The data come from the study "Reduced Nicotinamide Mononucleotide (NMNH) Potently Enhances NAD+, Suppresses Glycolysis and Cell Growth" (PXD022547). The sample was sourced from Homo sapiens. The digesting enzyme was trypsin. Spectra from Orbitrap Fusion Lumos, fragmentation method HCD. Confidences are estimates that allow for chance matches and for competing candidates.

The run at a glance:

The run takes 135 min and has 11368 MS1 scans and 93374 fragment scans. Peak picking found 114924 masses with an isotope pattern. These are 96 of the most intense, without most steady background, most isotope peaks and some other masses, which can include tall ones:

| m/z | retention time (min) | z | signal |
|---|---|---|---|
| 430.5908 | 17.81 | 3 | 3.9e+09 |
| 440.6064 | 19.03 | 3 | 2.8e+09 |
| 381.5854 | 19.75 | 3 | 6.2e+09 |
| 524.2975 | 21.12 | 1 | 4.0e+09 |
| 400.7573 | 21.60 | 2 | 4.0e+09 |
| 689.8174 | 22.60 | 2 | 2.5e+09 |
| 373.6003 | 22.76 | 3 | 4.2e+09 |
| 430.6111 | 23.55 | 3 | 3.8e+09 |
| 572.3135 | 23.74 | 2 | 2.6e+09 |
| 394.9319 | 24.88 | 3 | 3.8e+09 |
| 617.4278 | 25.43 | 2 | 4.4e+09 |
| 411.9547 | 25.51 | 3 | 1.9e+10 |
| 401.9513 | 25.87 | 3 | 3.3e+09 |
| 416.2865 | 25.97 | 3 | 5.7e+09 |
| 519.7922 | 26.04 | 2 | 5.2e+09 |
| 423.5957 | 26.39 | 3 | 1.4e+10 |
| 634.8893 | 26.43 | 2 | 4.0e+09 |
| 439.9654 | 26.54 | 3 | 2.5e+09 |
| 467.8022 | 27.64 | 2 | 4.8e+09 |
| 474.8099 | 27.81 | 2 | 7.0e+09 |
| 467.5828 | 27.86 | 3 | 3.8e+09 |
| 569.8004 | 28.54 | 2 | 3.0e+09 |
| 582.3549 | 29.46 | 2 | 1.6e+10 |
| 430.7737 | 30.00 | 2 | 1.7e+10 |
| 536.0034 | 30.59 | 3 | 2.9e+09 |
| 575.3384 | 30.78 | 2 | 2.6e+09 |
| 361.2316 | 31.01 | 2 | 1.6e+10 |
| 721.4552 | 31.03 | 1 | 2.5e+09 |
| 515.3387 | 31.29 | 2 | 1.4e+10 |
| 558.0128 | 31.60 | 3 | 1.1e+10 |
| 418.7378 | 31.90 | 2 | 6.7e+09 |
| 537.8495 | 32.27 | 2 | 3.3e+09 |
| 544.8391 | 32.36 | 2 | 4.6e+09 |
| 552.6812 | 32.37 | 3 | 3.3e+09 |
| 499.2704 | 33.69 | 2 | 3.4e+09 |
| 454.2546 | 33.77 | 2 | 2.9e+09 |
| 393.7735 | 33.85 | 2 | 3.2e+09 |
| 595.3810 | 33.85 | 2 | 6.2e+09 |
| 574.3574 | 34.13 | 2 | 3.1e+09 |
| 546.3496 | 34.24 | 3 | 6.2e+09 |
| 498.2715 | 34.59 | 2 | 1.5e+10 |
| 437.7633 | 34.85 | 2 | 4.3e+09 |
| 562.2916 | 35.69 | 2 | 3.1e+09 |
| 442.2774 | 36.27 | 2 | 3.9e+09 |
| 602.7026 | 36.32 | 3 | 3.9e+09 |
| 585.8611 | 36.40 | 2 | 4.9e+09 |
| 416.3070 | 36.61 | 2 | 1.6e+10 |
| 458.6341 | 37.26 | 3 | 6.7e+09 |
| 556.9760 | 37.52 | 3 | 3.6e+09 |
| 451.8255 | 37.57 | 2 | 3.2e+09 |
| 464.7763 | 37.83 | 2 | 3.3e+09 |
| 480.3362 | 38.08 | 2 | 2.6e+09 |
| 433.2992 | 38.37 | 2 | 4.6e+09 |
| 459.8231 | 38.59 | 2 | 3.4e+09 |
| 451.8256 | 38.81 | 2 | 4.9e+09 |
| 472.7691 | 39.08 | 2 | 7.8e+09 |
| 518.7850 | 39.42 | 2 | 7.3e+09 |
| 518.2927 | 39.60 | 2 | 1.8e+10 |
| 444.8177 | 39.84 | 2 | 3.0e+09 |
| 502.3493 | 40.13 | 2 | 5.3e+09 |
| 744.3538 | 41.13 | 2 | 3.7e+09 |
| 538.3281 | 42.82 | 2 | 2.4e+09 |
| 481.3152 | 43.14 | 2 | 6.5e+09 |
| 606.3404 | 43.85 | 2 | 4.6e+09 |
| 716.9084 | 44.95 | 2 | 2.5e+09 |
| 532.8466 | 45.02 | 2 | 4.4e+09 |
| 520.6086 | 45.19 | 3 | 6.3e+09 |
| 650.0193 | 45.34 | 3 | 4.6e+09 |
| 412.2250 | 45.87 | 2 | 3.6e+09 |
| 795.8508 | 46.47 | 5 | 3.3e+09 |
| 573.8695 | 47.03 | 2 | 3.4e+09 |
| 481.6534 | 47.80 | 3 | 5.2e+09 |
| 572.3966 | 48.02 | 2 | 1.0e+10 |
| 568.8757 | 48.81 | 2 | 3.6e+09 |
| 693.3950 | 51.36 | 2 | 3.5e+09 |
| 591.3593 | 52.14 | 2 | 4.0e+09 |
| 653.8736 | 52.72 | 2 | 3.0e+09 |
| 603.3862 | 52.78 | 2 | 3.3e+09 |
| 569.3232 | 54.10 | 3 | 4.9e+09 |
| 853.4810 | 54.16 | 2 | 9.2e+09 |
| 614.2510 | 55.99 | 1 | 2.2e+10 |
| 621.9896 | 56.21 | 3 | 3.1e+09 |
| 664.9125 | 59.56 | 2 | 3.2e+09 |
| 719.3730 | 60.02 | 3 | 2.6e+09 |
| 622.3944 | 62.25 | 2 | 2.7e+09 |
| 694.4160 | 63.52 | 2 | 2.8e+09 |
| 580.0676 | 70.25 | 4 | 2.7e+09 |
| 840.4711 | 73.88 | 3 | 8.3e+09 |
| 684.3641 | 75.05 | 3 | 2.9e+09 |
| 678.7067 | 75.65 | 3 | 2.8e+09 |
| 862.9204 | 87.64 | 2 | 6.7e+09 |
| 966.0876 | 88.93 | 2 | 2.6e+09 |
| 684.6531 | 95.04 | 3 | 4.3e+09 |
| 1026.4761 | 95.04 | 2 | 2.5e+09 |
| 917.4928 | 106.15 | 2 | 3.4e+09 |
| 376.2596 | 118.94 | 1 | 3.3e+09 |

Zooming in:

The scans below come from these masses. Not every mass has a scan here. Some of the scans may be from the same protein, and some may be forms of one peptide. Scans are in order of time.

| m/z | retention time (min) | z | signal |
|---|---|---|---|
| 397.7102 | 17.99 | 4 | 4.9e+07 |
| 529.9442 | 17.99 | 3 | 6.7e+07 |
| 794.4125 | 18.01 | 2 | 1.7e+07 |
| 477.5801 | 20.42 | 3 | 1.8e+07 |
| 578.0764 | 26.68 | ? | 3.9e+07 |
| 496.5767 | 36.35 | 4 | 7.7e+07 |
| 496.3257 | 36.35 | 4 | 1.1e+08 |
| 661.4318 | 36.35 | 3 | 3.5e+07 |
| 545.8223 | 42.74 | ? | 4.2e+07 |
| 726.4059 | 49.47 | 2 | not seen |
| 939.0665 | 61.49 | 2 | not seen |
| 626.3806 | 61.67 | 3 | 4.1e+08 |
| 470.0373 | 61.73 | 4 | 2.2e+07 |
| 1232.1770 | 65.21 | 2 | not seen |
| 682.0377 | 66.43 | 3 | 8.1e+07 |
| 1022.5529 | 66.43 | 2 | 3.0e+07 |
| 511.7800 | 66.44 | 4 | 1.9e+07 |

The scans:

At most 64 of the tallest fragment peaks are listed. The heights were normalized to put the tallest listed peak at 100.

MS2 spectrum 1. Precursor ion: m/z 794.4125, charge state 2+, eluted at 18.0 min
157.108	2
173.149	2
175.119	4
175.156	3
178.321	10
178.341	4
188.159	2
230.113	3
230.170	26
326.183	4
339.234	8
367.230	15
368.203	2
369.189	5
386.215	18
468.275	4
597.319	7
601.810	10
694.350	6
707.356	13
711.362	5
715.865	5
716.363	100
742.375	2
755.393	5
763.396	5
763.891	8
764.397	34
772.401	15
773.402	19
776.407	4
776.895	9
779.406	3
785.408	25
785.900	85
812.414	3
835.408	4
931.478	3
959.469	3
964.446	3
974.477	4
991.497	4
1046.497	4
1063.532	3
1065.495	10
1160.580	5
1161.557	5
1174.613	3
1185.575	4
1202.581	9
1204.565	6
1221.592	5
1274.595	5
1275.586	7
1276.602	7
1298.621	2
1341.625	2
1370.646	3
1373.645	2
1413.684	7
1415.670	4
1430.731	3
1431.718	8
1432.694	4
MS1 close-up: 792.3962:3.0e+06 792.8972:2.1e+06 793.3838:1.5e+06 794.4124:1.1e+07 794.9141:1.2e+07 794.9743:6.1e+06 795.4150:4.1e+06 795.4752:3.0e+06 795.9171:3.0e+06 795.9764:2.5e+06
Annotation:
y1 +R	175.119
y4 +PGG	386.215
y7 +FSR	776.407
y9 +NT	991.497
y11 +TE	1221.592
b1 +[+229.1629]-H	367.230
b2 +T	468.275
b3 +E	597.319
b4 +N	711.362
b5 +T	812.414
b6 +F	959.469
b7 +S	1046.497
b8²⁺ +R	601.810
b11 +PGG	1413.684
b11²⁺	707.356
y1-H2O	157.108
y4-H2O	368.203
y4-NH3	369.189
y9-NH3	974.477
y11-NH3	1204.565
b8-NH3	1185.575
a1	339.234
a6	931.478
precursor-H2O²⁺	785.408
precursor-NH3²⁺	785.900
cleaved tag	230.170
Suggested sequence: [+229.1629]-HTENTFSRPGGR 0.99

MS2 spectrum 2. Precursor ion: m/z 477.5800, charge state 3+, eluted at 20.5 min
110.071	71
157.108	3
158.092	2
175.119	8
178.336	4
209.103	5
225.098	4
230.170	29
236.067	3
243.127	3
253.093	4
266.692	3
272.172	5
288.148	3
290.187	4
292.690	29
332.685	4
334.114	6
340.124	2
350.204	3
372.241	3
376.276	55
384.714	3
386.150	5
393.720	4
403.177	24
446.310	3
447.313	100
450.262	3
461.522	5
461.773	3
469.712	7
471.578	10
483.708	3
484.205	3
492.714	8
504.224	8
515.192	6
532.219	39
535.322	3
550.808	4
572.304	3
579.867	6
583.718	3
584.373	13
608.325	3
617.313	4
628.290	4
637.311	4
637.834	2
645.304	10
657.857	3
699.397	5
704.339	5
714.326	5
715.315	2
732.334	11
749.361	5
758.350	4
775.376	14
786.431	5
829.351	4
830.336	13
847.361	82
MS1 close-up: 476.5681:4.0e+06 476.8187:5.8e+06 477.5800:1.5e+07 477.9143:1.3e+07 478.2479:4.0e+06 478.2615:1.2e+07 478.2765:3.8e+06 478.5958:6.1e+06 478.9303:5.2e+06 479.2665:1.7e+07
Annotation:
y1 +K[+229.1629]	376.276
y2 +A	447.313
y3 +H	584.373
y3²⁺	292.690
y4 +D	699.397
y4²⁺	350.204
y5 +S	786.431
y5²⁺	393.720
y6²⁺ +I	450.262
b2 +RM	288.148
b3 +D	403.177
b4 +E	532.219
b5 +I	645.304
b6 +S	732.334
b7 +D	847.361
b8²⁺ +H	492.714
y5-H2O²⁺	384.714
b3-NH3	386.150
b4-NH3	515.192
b6-H2O	714.326
b6-NH3	715.315
b7-H2O	829.351
b7-NH3	830.336
b8-H2O²⁺	483.708
b8-NH3²⁺	484.205
a4	504.224
a6	704.339
precursor-H2O³⁺	471.578
internal HA	209.103
internal DH-CO	225.098
internal DH	253.093
internal SDH	340.124
imm H	110.071
cleaved tag	230.170
Suggested sequence: RMDEISDHAK[+229.1629] 0.99

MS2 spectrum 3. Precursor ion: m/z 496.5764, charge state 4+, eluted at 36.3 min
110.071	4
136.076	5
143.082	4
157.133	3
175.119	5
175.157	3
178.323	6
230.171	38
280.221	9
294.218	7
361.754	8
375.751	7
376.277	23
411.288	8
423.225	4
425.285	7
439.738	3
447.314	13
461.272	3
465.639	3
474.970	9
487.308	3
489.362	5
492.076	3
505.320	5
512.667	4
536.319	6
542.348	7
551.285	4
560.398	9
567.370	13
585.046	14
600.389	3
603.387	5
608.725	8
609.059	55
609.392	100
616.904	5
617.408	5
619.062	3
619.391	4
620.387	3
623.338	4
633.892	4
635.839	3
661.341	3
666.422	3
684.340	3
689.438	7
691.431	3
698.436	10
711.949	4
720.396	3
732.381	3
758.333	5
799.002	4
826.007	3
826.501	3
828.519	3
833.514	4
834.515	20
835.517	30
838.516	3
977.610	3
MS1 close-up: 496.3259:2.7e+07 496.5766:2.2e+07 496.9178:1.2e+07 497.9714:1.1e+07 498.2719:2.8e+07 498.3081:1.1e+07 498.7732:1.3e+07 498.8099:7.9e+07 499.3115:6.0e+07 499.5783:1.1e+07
Annotation:
y1 +K[+229.1629]	376.277
y2 +A	447.314
y3 +L	560.398
y4 +E	689.438
y6²⁺ +SK[+229.1629]	567.370
y7²⁺ +V	616.904
y8²⁺ +Y	698.436
b1²⁺ +[+229.1629]-K[+229.1629]	294.218
b2²⁺ +Y	375.751
b3²⁺ +V	425.285
b6²⁺ +SK[+229.1629]E	711.949
b6³⁺	474.970
b7³⁺ +L	512.667
imm Y	136.076
cleaved tag	230.171
y7²⁺ iso1	617.408
Suggested sequence: [+229.1629]-K[+229.1629]YVSK[+229.1629]ELAK[+229.1629] via the M+1 peak 0.99

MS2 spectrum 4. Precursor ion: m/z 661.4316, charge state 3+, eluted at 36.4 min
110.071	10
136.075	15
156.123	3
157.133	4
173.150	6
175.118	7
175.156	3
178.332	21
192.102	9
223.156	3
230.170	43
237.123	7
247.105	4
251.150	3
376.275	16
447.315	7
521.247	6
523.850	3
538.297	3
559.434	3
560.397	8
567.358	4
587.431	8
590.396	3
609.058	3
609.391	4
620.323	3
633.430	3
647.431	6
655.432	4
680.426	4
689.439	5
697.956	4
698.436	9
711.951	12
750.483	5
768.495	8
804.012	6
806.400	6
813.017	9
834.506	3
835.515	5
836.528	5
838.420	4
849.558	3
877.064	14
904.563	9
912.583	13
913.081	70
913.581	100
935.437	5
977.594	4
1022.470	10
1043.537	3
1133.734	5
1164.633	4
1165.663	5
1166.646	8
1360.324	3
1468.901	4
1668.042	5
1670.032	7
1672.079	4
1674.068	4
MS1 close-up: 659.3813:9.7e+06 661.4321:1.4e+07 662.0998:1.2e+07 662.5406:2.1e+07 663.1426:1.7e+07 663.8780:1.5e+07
Annotation:
y1 +K[+229.1629]	376.275
y2 +A	447.315
y3 +L	560.397
y4 +E	689.439
y5²⁺ +K[+229.1629]	523.850
y6 +S	1133.734
y6²⁺	567.358
y8²⁺ +YV	698.436
b1 +[+229.1629]-K[+229.1629]	587.431
b2 +Y	750.483
b3 +V	849.558
b5²⁺ +SK[+229.1629]	647.431
b6²⁺ +E	711.951
b7²⁺ +L	768.495
b8²⁺ +A	804.012
a1	559.434
precursor-H2O³⁺	655.432
imm Y	136.075
cleaved tag	230.170
Suggested sequence: [+229.1629]-K[+229.1629]YVSK[+229.1629]ELAK[+229.1629] 0.99

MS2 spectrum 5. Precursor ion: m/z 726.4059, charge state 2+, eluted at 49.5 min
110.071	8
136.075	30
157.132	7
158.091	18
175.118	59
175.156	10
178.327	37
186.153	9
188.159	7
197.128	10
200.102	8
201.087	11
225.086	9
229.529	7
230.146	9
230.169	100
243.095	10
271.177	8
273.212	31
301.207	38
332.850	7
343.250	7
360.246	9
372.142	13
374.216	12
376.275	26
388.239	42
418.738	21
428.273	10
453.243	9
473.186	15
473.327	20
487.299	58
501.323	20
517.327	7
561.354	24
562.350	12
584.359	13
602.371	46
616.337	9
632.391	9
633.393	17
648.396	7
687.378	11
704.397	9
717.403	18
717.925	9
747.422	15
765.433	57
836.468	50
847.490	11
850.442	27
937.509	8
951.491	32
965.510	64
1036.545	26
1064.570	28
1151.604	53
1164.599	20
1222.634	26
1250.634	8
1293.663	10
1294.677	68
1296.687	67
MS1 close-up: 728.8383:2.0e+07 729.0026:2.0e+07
Annotation:
y1 +R	175.118
y4 +AQL	487.299
y5 +E	616.337
y6 +A	687.378
y7 +Y	850.442
y8 +T	951.491
y9 +L	1064.570
y10 +S	1151.604
b1 +[+229.1629]-A	301.207
b2 +S	388.239
b3 +L	501.323
b4 +T	602.371
b5 +Y	765.433
b6 +A	836.468
b7 +E	965.510
b8 +A	1036.545
b9 +Q	1164.599
y1-NH3	158.091
y2-NH3	271.177
b4-H2O	584.359
b5-H2O	747.422
a1	273.212
a2	360.246
a3	473.327
precursor-H2O²⁺	717.403
internal AQ	200.102
internal AE	201.087
imm Y	136.075
cleaved tag	230.169
Suggested sequence: [+229.1629]-ASLTYAEAQLR 0.99

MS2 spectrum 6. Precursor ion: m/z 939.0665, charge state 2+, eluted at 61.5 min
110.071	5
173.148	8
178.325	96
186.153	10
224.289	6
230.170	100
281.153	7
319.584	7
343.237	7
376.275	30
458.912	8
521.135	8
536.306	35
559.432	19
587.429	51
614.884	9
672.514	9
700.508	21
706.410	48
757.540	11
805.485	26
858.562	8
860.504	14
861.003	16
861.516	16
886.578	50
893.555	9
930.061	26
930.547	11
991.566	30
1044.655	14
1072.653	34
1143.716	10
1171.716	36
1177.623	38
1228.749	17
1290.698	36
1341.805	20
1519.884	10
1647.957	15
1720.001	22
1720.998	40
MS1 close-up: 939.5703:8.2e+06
Annotation:
y1 +K[+229.1629]	376.275
y2 +C[+57.0215]	536.306
y4 +GL	706.410
y5 +V	805.485
y6 +W	991.566
y8 +GE	1177.623
y9 +L	1290.698
b1 +[+229.1629]-K[+229.1629]	587.429
b2 +L	700.508
b3 +G	757.540
b4 +E	886.578
b5 +W	1072.653
b6 +V	1171.716
b7 +G	1228.749
b7²⁺	614.884
b8 +L	1341.805
a1	559.432
a2	672.514
a5	1044.655
precursor-H2O²⁺	930.061
precursor-NH3²⁺	930.547
cleaved tag	230.170
Suggested sequence: [+229.1629]-K[+229.1629]LGEWVGLC[+57.0215]K[+229.1629] 0.99

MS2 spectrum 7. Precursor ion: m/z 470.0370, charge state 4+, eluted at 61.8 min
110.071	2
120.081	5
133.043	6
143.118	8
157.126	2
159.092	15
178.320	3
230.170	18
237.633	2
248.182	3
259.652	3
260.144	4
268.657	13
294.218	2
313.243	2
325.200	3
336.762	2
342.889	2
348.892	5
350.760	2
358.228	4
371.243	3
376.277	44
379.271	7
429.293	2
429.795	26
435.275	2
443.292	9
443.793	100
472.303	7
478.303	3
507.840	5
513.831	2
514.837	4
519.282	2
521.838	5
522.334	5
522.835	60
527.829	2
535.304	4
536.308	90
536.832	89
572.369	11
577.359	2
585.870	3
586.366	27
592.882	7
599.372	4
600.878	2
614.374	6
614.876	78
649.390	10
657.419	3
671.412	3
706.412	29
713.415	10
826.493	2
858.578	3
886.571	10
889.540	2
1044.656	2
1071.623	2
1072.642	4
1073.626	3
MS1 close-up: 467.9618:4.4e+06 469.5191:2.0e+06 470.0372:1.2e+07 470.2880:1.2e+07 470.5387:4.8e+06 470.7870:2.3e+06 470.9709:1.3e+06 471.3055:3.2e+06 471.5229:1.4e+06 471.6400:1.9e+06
Same neutral mass as scan 6, in a different charge state and at about the same time. Shared peaks include scan 6's b4, b7²⁺, y1, y2 and y4.
Annotation:
y1 +K[+229.1629]	376.277
y2 +C[+57.0215]	536.308
y2²⁺	268.657
y3 +L	649.390
y3²⁺	325.200
y4 +G	706.412
b1²⁺ +[+229.1629]-K[+229.1629]	294.218
b2²⁺ +L	350.760
b3²⁺ +G	379.271
b4 +E	886.571
b4²⁺	443.793
b5²⁺ +W	536.832
b6²⁺ +V	586.366
b7²⁺ +G	614.876
b8²⁺ +L	671.412
y2-NH3	519.282
y2-NH3²⁺	260.144
b4-NH3²⁺	435.275
b5-H2O²⁺	527.829
b6-H2O²⁺	577.359
a4	858.578
imm C(cam)	133.043
imm W	159.092
cleaved tag	230.170
Suggested sequence: [+229.1629]-K[+229.1629]LGEWVGLC[+57.0215]K[+229.1629] 0.99

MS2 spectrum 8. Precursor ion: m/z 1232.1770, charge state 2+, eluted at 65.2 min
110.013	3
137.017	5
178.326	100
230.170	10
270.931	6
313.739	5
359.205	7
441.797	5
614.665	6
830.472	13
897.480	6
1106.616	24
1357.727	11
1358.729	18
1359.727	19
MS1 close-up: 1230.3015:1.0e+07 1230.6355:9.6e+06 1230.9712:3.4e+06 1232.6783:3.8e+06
Annotation:
y3 +PSR	359.205
y8	830.472
y13	1357.727
b5	1106.616
cleaved tag	230.170
y13 iso1	1358.729
y13 iso2	1359.727
Suggested sequence: [+229.1629]-QK[+229.1629]EFDPTITDASLSLPSR 0.60

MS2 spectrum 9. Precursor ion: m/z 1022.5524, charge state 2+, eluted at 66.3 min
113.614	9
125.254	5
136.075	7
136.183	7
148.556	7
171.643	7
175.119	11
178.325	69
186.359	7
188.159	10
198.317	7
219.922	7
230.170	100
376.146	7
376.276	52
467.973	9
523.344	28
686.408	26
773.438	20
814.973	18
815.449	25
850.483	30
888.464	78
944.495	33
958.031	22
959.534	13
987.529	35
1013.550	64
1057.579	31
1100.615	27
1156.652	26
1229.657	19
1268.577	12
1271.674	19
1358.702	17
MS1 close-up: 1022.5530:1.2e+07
Annotation:
y1 +K[+229.1629]	376.276
y2 +F	523.344
y3 +Y	686.408
y4 +E	815.449
y5 +E	944.495
y6 +I	1057.579
y7 +V	1156.652
y8 +D	1271.674
y9²⁺ +K[+229.1629]	814.973
y10²⁺ +A	850.483
y12²⁺ +SQ	958.031
b5	773.438
b6 +D	888.464
b7 +V	987.529
b8 +I	1100.615
b9 +E	1229.657
b10 +E	1358.702
a7	959.534
precursor-H2O²⁺	1013.550
imm Y	136.075
cleaved tag	230.170
Suggested sequence: ESQAK[+229.1629]DVIEEYFK[+229.1629] 0.99

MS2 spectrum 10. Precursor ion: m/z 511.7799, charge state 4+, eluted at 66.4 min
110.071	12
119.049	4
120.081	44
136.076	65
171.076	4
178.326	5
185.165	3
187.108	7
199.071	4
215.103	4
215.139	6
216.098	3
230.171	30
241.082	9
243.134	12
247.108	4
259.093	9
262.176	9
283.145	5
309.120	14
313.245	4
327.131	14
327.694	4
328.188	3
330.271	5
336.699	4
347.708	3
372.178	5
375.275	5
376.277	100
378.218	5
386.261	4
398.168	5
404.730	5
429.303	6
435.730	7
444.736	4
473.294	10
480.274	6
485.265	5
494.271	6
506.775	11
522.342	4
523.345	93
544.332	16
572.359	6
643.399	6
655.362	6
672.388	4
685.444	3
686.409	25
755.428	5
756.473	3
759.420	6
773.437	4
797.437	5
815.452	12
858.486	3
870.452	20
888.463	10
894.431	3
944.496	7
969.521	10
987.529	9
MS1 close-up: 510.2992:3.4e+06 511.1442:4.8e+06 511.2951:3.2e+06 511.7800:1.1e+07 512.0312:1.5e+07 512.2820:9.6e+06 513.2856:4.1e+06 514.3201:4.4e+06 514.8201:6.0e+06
Same neutral mass as scan 9, at another charge and at about the same time. The peaks in common include that scan's b5, b6, b7, y1, y2, y3, y4 and y5.
Annotation:
y1 +K[+229.1629]	376.277
y2 +F	523.345
y2²⁺	262.176
y3 +Y	686.409
y4 +E	815.452
y5 +E	944.496
b5	773.437
b6 +D	888.463
b6²⁺	444.736
b7 +V	987.529
b7²⁺	494.271
y4-H2O	797.437
b2-H2O	199.071
b3-H2O	327.131
b4-H2O	398.168
b5-H2O	755.428
b5-H2O²⁺	378.218
b6-H2O	870.452
b6-H2O²⁺	435.730
b7-H2O	969.521
b7-H2O²⁺	485.265
internal DV-CO	187.108
internal DV	215.103
internal IE-CO	215.139
internal SQ	216.098
internal EE-H2O	241.082
internal IE	243.134
internal EE	259.093
internal DVI	328.188
internal IEE	372.178
internal AK[+229.1629]	429.303
internal K[+229.1629]D	473.294
internal AK[+229.1629]D	544.332
internal K[+229.1629]DV	572.359
internal AK[+229.1629]DV	643.399
internal QAK[+229.1629]D	672.388
internal K[+229.1629]DVI	685.444
imm F	120.081
imm Y	136.076
cleaved tag	230.171
Suggested sequence: ESQAK[+229.1629]DVIEEYFK[+229.1629] 0.99

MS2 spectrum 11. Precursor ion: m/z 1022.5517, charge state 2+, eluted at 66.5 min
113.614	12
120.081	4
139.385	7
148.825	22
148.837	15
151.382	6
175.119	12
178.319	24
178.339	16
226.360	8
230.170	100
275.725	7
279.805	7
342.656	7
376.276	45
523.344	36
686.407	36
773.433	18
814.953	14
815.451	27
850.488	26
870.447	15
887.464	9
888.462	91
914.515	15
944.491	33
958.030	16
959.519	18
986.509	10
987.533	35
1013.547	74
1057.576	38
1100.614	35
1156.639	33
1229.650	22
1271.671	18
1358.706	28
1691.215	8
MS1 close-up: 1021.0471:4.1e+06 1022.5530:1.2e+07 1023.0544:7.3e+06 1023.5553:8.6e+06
Same precursor as scan 9 and at about the same time. The peaks in common include that scan's y3, y4, y5, y6, y7, y8, y10²⁺ and y12²⁺.
Annotation:
y1 +K[+229.1629]	376.276
y2 +F	523.344
y3 +Y	686.407
y4 +E	815.451
y5 +E	944.491
y6 +I	1057.576
y7 +V	1156.639
y8 +D	1271.671
y10²⁺ +AK[+229.1629]	850.488
y11²⁺ +Q	914.515
y12²⁺ +S	958.030
b5	773.433
b6 +D	888.462
b7 +V	987.533
b8 +I	1100.614
b9 +E	1229.650
b10 +E	1358.706
b6-H2O	870.447
precursor-H2O²⁺	1013.547
imm F	120.081
cleaved tag	230.170
Suggested sequence: ESQAK[+229.1629]DVIEEYFK[+229.1629] 0.99

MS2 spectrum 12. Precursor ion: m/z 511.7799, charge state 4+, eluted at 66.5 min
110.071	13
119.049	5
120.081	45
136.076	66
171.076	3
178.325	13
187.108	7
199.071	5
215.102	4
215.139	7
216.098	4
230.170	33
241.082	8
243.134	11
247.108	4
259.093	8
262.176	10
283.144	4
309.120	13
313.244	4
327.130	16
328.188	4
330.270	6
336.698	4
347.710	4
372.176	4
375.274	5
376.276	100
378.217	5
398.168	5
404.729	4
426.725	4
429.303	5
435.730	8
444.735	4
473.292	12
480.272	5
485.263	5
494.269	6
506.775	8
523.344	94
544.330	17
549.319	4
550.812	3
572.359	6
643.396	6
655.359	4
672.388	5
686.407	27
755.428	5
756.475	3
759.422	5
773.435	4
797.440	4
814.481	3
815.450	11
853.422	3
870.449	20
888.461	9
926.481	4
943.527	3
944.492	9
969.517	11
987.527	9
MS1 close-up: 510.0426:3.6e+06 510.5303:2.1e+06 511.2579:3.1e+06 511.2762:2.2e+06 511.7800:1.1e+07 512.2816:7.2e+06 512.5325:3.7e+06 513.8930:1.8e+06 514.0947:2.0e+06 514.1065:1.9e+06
The same precursor as scan 10 and at about the same time. Recurring here: that scan's b7, b7²⁺, y1, y2, y2²⁺, y3, y4 and y5.
Annotation:
y1 +K[+229.1629]	376.276
y2 +F	523.344
y2²⁺	262.176
y3 +Y	686.407
y4 +E	815.450
y5 +E	944.492
b5	773.435
b6 +D	888.461
b6²⁺	444.735
b7 +V	987.527
b7²⁺	494.269
b8²⁺ +I	550.812
y4-H2O	797.440
y5-H2O	926.481
b2-H2O	199.071
b3-H2O	327.130
b4-H2O	398.168
b5-H2O	755.428
b5-H2O²⁺	378.217
b6-H2O	870.449
b6-H2O²⁺	435.730
b7-H2O	969.517
b7-H2O²⁺	485.263
internal DV-CO	187.108
internal DV	215.102
internal IE-CO	215.139
internal SQ	216.098
internal EE-H2O	241.082
internal IE	243.134
internal EE	259.093
internal DVI	328.188
internal IEE	372.176
internal AK[+229.1629]	429.303
internal K[+229.1629]D	473.292
internal AK[+229.1629]D	544.330
internal K[+229.1629]DV	572.359
internal AK[+229.1629]DV	643.396
internal QAK[+229.1629]D	672.388
imm F	120.081
imm Y	136.076
cleaved tag	230.170
Suggested sequence: ESQAK[+229.1629]DVIEEYFK[+229.1629] 0.99

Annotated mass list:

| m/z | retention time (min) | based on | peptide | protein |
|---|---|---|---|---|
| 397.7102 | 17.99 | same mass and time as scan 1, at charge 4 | [+229.1629]-HTENTFSRPGGR | CALD1 |
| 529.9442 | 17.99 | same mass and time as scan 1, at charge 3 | [+229.1629]-HTENTFSRPGGR | CALD1 |
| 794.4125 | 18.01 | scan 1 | [+229.1629]-HTENTFSRPGGR | CALD1 |
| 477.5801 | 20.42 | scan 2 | RMDEISDHAK[+229.1629] | EIF5 |
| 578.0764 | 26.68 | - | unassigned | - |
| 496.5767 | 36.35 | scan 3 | [+229.1629]-K[+229.1629]YVSK[+229.1629]ELAK[+229.1629] via the M+1 peak | EIF5 |
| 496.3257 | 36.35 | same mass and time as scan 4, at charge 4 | [+229.1629]-K[+229.1629]YVSK[+229.1629]ELAK[+229.1629] | EIF5 |
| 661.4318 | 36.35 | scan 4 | [+229.1629]-K[+229.1629]YVSK[+229.1629]ELAK[+229.1629] | EIF5 |
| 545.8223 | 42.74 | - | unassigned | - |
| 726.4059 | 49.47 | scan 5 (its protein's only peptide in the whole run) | [+229.1629]-ASLTYAEAQLR | DIS3 (rests on one peptide) |
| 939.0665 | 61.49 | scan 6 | [+229.1629]-K[+229.1629]LGEWVGLC[+57.0215]K[+229.1629] | RPS12 |
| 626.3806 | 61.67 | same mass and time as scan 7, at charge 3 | [+229.1629]-K[+229.1629]LGEWVGLC[+57.0215]K[+229.1629] | RPS12 |
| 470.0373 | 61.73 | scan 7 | [+229.1629]-K[+229.1629]LGEWVGLC[+57.0215]K[+229.1629] | RPS12 |
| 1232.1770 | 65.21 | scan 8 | [+229.1629]-QK[+229.1629]EFDPTITDASLSLPSR (uncertain) | CALD1, if the peptide is right |
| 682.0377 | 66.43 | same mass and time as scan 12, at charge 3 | ESQAK[+229.1629]DVIEEYFK[+229.1629] | RPS12 |
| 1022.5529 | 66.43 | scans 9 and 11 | ESQAK[+229.1629]DVIEEYFK[+229.1629] | RPS12 |
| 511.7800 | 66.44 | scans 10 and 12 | ESQAK[+229.1629]DVIEEYFK[+229.1629] | RPS12 |

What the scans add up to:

- Scans 2, 3 and 4: 2 peptides of Eukaryotic translation initiation factor 5 (EIF5, P55010). These scans cover residues 215-224 and 361-369 of its 431 residues.
- Scans 6, 7, 9, 10, 11 and 12: 2 peptides of Small ribosomal subunit protein eS12 (RPS12, P25398). These scans cover residues 84-93 and 117-129 of its 132 residues.